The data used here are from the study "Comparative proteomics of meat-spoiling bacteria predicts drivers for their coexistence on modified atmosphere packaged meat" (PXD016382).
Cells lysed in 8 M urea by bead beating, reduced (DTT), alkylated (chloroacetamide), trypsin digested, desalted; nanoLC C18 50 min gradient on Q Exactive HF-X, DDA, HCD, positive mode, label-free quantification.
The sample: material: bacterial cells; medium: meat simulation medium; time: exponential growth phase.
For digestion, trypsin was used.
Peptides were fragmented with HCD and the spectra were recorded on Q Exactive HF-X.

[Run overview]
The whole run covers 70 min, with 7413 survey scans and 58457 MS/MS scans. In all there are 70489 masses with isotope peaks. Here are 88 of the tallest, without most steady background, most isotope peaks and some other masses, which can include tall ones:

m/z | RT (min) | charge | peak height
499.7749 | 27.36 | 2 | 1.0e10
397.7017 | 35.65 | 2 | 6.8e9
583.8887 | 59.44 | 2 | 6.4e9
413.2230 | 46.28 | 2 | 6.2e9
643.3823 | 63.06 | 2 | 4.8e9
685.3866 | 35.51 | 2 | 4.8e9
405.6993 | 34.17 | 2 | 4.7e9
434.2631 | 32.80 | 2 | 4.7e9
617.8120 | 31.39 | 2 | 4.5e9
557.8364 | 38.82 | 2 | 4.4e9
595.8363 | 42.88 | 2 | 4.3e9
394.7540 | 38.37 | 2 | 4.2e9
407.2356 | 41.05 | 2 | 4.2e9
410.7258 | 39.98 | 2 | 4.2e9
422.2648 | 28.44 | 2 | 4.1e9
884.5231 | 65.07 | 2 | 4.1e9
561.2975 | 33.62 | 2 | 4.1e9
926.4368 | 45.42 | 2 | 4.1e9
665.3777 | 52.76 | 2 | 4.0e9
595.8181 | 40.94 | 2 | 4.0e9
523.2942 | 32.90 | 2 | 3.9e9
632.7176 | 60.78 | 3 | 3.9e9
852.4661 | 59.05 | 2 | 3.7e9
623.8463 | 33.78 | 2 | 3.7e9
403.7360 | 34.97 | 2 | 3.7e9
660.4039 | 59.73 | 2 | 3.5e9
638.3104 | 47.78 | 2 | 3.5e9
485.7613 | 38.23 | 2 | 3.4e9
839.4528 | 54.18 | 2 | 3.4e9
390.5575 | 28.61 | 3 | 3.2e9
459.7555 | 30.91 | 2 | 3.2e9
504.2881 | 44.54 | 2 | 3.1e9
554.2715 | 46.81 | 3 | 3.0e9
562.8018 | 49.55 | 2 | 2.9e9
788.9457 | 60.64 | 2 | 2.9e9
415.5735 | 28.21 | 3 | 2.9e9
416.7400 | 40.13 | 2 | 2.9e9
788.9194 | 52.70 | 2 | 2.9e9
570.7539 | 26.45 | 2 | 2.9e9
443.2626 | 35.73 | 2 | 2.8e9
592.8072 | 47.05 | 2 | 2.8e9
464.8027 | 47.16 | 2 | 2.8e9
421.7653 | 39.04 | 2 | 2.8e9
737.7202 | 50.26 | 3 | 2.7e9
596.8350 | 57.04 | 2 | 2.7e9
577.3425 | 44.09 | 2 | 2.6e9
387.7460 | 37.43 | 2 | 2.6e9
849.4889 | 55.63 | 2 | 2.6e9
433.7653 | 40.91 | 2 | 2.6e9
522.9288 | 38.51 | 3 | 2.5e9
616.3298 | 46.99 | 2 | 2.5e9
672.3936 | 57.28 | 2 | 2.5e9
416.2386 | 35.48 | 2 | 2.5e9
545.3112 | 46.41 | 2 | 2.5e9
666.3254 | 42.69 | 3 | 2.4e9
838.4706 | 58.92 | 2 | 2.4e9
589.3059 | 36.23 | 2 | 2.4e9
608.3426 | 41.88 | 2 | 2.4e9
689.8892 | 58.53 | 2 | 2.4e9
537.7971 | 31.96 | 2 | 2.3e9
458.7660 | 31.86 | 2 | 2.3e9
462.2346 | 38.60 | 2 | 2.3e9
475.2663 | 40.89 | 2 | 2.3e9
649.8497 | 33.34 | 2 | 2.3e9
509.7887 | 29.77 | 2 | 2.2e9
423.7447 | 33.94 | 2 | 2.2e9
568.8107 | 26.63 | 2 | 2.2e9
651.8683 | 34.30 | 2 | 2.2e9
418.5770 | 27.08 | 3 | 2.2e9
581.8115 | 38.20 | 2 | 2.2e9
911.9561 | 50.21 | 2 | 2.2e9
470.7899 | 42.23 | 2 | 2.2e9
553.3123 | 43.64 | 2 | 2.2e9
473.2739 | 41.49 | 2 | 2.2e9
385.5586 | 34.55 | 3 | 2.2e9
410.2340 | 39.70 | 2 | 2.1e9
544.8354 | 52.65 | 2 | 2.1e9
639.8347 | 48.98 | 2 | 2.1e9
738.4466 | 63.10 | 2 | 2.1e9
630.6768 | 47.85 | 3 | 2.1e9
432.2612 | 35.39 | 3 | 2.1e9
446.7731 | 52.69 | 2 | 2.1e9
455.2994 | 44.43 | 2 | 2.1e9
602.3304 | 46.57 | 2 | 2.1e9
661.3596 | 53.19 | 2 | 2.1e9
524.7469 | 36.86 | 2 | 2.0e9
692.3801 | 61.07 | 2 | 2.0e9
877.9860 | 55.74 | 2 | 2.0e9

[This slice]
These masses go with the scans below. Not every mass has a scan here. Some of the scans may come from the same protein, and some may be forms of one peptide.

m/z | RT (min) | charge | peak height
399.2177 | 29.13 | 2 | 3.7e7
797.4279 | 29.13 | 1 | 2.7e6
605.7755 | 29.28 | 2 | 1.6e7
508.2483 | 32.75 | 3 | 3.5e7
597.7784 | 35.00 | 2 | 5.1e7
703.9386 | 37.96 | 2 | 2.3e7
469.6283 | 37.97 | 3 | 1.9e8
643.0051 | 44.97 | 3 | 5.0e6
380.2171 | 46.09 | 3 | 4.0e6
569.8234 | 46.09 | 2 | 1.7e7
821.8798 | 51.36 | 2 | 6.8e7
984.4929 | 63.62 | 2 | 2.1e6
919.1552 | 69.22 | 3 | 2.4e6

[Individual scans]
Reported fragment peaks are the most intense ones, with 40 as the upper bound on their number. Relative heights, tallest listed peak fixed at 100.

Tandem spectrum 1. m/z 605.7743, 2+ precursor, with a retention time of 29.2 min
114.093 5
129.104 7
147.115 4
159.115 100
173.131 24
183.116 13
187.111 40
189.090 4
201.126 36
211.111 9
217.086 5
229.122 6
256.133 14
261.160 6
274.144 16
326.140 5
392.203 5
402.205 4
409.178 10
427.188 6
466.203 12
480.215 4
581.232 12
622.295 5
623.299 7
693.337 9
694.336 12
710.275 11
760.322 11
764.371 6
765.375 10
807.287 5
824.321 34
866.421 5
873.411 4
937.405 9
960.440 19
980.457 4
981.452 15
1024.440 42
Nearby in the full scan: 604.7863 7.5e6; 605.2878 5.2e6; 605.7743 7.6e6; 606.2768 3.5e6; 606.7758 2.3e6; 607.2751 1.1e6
Possible sequences:
1) SVSLNEDGM[Oxidation]DK [confident]
Ion assignments: 147.12 is y1 | 409.18 is y3 | 466.20 is y4 | 581.23 is y5 | 710.28 is y6 | 824.32 is y7 | 937.41 is y8 | 1024.44 is y9 | 187.11 is b2 | 274.14 is b3 | 129.10 is y1-H2O | 402.21 is y4-CH4SO | 760.32 is y7-CH4SO | 807.29 is y7-NH3 | 873.41 is y8-CH4SO | 960.44 is y9-CH4SO | 256.13 is b3-H2O | 159.12 is a2 | 173.13 is SL-CO internal | 183.12 is SL-H2O internal | 201.13 is SL internal
Likely co-fragmented peptide: EVDTAATEMNK, charge 2, m/z 604.79; its peaks: 229.12 is b2 | 261.16 is y2 | 392.20 is y3 | 622.30 is y5 | 693.34 is y6 | 764.37 is y7

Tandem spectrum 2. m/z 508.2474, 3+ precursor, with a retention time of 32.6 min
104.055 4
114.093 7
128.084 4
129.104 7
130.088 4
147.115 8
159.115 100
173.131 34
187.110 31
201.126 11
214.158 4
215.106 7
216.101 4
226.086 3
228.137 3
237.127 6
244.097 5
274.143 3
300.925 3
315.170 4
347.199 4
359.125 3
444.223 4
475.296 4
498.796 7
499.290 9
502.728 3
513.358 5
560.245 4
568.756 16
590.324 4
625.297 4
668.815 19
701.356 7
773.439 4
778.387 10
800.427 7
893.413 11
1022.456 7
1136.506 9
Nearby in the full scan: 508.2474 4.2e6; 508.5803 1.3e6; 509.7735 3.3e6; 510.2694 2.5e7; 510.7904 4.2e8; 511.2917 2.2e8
Compared with scan 1, the neutral mass is about 312.19 Da heavier. The peaks in common include that scan's b2, b3 and y1. Shifted by that mass: that scan's y4 to 778.39 (y7 here), y5 to 893.41 (y8 here), y6 to 1022.46 (y9 here), y7 to 1136.51 (y10 here).
Possible sequences:
1) SVSLNEDGMDKAEK [confident]
Ion assignments: 147.12 is y1 | 347.20 is y3 | 475.30 is y4 | 590.32 is y5 | 778.39 is y7 | 893.41 is y8 | 1022.46 is y9 | 1136.51 is y10 | 568.76 is y10++ | 625.30 is y11++ | 668.82 is y12++ | 187.11 is b2 | 274.14 is b3 | 129.10 is y1-H2O | 130.09 is y1-NH3 | 502.73 is y9-H2O++ | 560.25 is y10-NH3++ | 159.12 is a2 | 173.13 is SL-CO internal | 201.13 is SL internal | 216.10 is NE-CO internal | 226.09 is NE-H2O internal | 228.14 is LN internal | 244.10 is NE internal | 315.17 is SLN internal | 359.13 is NED internal | 104.06 is imm M

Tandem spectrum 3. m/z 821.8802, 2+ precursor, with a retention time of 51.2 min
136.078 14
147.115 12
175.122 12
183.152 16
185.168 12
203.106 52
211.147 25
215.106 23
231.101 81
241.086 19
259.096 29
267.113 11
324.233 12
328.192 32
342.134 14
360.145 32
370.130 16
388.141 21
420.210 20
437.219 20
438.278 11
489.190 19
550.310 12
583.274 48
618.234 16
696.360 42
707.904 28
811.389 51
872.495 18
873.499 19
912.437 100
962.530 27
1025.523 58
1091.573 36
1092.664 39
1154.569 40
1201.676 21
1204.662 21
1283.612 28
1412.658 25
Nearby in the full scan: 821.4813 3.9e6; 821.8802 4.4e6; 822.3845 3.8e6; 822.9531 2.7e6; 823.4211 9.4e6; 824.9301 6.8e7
Possible sequences:
1) TEEEELTDIYNMR [confident]
Ion assignments: 175.12 is y1 | 420.21 is y3 | 583.27 is y4 | 696.36 is y5 | 811.39 is y6 | 912.44 is y7 | 1025.52 is y8 | 1154.57 is y9 | 1283.61 is y10 | 1412.66 is y11 | 231.10 is b2 | 360.15 is b3 | 489.19 is b4 | 618.23 is b5 | 342.13 is b3-H2O | 203.11 is a2 | 241.09 is EE-H2O internal | 259.10 is EE internal | 370.13 is EEE-H2O internal | 388.14 is EEE internal | 136.08 is imm Y
Likely co-fragmented peptide: VGAPLIEGATVTGTVEK, charge 2, m/z 821.47; its peaks: 147.12 is y1 | 438.28 is b5 | 962.53 is y10 | 1091.57 is y11 | 1204.66 is y12

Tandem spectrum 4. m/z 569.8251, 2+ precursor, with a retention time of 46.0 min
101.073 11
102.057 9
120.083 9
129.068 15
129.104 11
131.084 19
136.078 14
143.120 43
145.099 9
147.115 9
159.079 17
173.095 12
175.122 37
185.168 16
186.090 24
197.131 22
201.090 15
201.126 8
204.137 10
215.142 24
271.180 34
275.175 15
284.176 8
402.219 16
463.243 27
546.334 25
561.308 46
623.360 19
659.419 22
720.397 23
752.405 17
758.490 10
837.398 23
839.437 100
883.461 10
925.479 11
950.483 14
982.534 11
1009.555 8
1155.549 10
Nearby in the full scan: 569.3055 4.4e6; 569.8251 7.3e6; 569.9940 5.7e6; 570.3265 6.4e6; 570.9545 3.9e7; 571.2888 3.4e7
Possible sequences:
1) RVLGMYPFR [fairly confident]
Ion assignments: 175.12 is y1 | 883.46 is y7 | 982.53 is y8 | 720.40 is b6 | 402.22 is y3-NH3 | 561.31 is p-NH3++ | 120.08 is imm F | 136.08 is imm Y

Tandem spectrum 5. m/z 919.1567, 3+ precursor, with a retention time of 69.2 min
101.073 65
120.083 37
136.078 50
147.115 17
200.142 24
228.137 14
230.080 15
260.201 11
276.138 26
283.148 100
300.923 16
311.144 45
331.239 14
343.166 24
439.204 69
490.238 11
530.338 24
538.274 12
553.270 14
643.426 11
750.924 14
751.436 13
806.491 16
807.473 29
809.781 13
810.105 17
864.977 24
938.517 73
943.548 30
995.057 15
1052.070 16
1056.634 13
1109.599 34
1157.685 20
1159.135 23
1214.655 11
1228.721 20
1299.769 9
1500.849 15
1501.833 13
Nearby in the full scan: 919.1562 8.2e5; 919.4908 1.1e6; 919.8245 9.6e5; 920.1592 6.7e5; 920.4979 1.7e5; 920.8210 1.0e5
Possible sequences:
1) YFQVDNIFDLSNAATLHYIAQALK [confident]
Ion assignments: 147.12 is y1 | 260.20 is y2 | 331.24 is y3 | 530.34 is y5 | 643.43 is y6 | 806.49 is y7 | 943.55 is y8 | 1056.63 is y9 | 1157.69 is y10 | 1228.72 is y11 | 1299.77 is y12 | 1500.85 is y14 | 750.92 is y14++ | 807.47 is y15++ | 864.98 is y16++ | 938.52 is y17++ | 995.06 is y18++ | 1052.07 is y19++ | 1109.60 is y20++ | 1159.14 is y21++ | 311.14 is b2 | 439.20 is b3 | 538.27 is b4 | 1214.66 is y22-NH3++ | 283.15 is a2 | 200.14 is QV-CO internal | 228.14 is QV internal | 230.08 is DN internal | 276.14 is FQ internal | 343.17 is QVD internal | 490.24 is FQVD internal | 101.07 is imm Q | 120.08 is imm F | 136.08 is imm Y

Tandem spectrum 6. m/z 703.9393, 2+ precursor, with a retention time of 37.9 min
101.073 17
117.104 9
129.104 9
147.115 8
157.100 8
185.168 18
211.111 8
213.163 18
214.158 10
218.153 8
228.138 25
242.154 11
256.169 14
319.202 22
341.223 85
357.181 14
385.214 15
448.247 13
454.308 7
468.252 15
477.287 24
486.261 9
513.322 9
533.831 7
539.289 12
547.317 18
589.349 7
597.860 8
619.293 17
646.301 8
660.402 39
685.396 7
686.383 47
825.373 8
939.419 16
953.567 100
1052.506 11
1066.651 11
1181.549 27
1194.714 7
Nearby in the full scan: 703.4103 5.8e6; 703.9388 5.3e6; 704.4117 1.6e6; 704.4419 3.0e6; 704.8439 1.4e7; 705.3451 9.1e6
Possible sequences:
1) VIQIPTNKPIQR [fairly confident]
Ion assignments: 513.32 is y4 | 953.57 is y8 | 477.29 is y8++ | 1066.65 is y9 | 533.83 is y9++ | 1194.71 is y10 | 597.86 is y10++ | 213.16 is b2 | 341.22 is b3 | 454.31 is b4 | 589.35 is y10-NH3++ | 185.17 is a2 | 214.16 is IQ-CO internal | 242.15 is IQ internal | 101.07 is imm Q

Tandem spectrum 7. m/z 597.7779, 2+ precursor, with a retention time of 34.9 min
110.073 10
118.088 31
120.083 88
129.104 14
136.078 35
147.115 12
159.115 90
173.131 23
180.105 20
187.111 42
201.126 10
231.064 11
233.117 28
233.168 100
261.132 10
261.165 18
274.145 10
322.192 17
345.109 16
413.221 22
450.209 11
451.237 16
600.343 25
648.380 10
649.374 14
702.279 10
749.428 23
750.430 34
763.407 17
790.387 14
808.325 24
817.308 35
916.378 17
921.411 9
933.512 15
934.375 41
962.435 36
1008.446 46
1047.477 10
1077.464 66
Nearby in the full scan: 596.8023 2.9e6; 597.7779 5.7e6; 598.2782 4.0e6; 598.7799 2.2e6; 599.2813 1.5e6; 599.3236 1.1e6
Compared with scan 1, this peptide measures about 15.99 Da lighter. The peaks in common include that scan's b2, b3 and y1. Moved by the same mass: that scan's y4 to 450.21, y7 to 808.33, y8 to 921.41, y9 to 1008.45.
Possible sequences:
1) SVSLNEDGMDK [confident]
Ion assignments: 147.12 is y1 | 450.21 is y4 | 808.33 is y7 | 921.41 is y8 | 1008.45 is y9 | 187.11 is b2 | 274.15 is b3 | 129.10 is y1-H2O | 916.38 is b9-NH3 | 159.12 is a2

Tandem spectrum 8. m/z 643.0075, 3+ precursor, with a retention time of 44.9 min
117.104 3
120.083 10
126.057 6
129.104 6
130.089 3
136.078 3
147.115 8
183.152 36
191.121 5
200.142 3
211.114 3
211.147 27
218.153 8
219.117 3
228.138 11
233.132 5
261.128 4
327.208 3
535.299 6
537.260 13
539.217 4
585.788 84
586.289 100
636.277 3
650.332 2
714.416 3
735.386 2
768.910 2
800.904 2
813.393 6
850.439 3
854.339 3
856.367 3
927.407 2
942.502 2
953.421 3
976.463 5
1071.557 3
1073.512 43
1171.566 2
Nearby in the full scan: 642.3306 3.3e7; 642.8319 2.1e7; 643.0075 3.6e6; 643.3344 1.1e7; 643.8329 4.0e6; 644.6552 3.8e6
Possible sequences:
1) VQVMGGVVLHEGNIAEM[Oxidation]K [tentative]
2) VQVM[Oxidation]GGVVLHEGNIAEMK [doubtful]
Localization is not certain.
Ion assignments, taking the likeliest candidate: 147.12 is y1 | 735.39 is y14++ | 800.90 is y15++ | 850.44 is y16++ | 228.14 is b2 | 327.21 is b3 | 129.10 is y1-H2O | 130.09 is y1-NH3 | 768.91 is y15-CH4SO++ | 211.11 is b2-NH3 | 200.14 is a2
Likely co-fragmented peptide: IPPYYDSMVAK, charge 2, m/z 642.33; its peaks: 211.15 is b2 | 218.15 is y2 | 535.30 is y5 | 650.33 is y6 | 813.39 is y7 | 976.46 is y8 | 1073.51 is y9

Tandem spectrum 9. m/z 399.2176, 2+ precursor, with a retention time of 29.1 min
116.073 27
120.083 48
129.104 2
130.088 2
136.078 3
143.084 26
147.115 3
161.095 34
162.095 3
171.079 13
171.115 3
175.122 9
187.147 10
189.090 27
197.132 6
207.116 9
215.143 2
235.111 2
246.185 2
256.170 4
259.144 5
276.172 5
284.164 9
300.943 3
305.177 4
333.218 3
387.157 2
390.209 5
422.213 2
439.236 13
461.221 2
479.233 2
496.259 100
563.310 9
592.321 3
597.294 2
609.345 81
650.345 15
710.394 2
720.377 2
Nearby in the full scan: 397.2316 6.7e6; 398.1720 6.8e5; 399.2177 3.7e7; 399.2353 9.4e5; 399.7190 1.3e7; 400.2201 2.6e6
Possible sequences:
1) STLGYTR [confident]
Ion assignments: 175.12 is y1 | 276.17 is y2 | 439.24 is y3 | 496.26 is y4 | 609.35 is y5 | 305.18 is y5++ | 710.39 is y6 | 189.09 is b2 | 259.14 is y2-NH3 | 422.21 is y3-NH3 | 479.23 is y4-NH3 | 592.32 is y5-NH3 | 171.08 is b2-H2O | 284.16 is b3-H2O | 161.10 is a2 | 390.21 is p-H2O++ | 171.12 is LG internal | 187.15 is TL-CO internal | 197.13 is TL-H2O internal | 215.14 is TL internal | 136.08 is imm Y

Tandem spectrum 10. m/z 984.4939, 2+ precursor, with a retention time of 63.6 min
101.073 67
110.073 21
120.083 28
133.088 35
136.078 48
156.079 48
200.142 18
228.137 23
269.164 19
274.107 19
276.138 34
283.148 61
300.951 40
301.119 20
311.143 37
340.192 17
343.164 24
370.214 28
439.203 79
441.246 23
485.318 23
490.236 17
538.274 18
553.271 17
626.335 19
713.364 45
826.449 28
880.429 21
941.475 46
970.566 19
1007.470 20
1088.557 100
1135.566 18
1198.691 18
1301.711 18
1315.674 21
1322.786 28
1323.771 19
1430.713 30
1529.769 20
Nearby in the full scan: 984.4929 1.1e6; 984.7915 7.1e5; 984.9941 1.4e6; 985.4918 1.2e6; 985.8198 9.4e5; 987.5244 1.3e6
Compared with scan 5, this peptide measures about 787.48 Da lighter. Recurring here: that scan's b2, b3 and b4. Moved by the same mass: that scan's y9 to 269.16 (y2 here), y10 to 370.21 (y3 here), y11 to 441.25 (y4 here), y14 to 713.36 (y7 here).
Possible sequences:
1) YFQVDNIFDLSNAATLH [confident]
Ion assignments: 156.08 is y1 | 269.16 is y2 | 370.21 is y3 | 441.25 is y4 | 626.34 is y6 | 713.36 is y7 | 826.45 is y8 | 941.48 is y9 | 1088.56 is y10 | 1315.67 is y12 | 1430.71 is y13 | 1529.77 is y14 | 311.14 is b2 | 439.20 is b3 | 538.27 is b4 | 880.43 is b7 | 283.15 is a2 | 200.14 is QV-CO internal | 228.14 is QV internal | 276.14 is FQ internal | 343.16 is QVD internal | 490.24 is FQVD internal | 101.07 is imm Q | 110.07 is imm H | 120.08 is imm F | 136.08 is imm Y

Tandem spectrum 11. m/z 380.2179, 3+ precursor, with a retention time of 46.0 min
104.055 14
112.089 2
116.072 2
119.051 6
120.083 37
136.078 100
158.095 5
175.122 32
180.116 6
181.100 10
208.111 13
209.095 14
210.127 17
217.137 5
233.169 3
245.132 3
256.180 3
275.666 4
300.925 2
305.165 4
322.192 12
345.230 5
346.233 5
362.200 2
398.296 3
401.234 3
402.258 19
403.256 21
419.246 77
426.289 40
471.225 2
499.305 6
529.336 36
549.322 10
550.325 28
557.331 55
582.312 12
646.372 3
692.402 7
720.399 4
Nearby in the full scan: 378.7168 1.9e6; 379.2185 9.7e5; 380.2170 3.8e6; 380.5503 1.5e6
Possible sequences:
1) RVLGMYPFR [confident]
Ion assignments: 175.12 is y1 | 322.19 is y2 | 419.25 is y3 | 210.13 is y3++ | 582.31 is y4 | 256.18 is b2 | 426.29 is b4 | 557.33 is b5 | 720.40 is b6 | 158.10 is y1-NH3 | 305.17 is y2-NH3 | 401.23 is y3-H2O | 398.30 is a4 | 529.34 is a5 | 692.40 is a6 | 217.14 is PF-CO internal | 245.13 is PF internal | 104.06 is imm M | 112.09 is imm R-NH3 | 120.08 is imm F | 136.08 is imm Y

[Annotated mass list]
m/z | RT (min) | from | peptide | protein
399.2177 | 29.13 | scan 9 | STLGYTR | secA
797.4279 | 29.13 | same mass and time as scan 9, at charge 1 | STLGYTR | secA
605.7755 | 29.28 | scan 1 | SVSLNEDGM[Oxidation]DK | secA
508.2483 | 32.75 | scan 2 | SVSLNEDGMDKAEK | secA
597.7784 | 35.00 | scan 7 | SVSLNEDGMDK | secA
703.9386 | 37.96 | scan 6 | VIQIPTNKPIQR | secA
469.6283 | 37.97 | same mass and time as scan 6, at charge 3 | VIQIPTNKPIQR | secA
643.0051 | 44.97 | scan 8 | VQVMGGVVLHEGNIAEM[Oxidation]K (only a guess) | secA, if the peptide is right
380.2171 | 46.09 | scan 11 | RVLGMYPFR | secA
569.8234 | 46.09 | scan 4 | RVLGMYPFR | secA
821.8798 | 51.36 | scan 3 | TEEEELTDIYNMR | secA
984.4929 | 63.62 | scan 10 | YFQVDNIFDLSNAATLH | secA
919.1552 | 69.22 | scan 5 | YFQVDNIFDLSNAATLHYIAQALK | secA

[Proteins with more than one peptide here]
- Scans 1, 2, 3, 4, 5, 6, 7, 9, 10 and 11: 8 peptides of Protein translocase subunit SecA (secA, A0A1D2LTI2). These scans cover residues 75-83, 230-236, 257-294 and 375-399 of its 836 residues. Scan 8 may belong here too.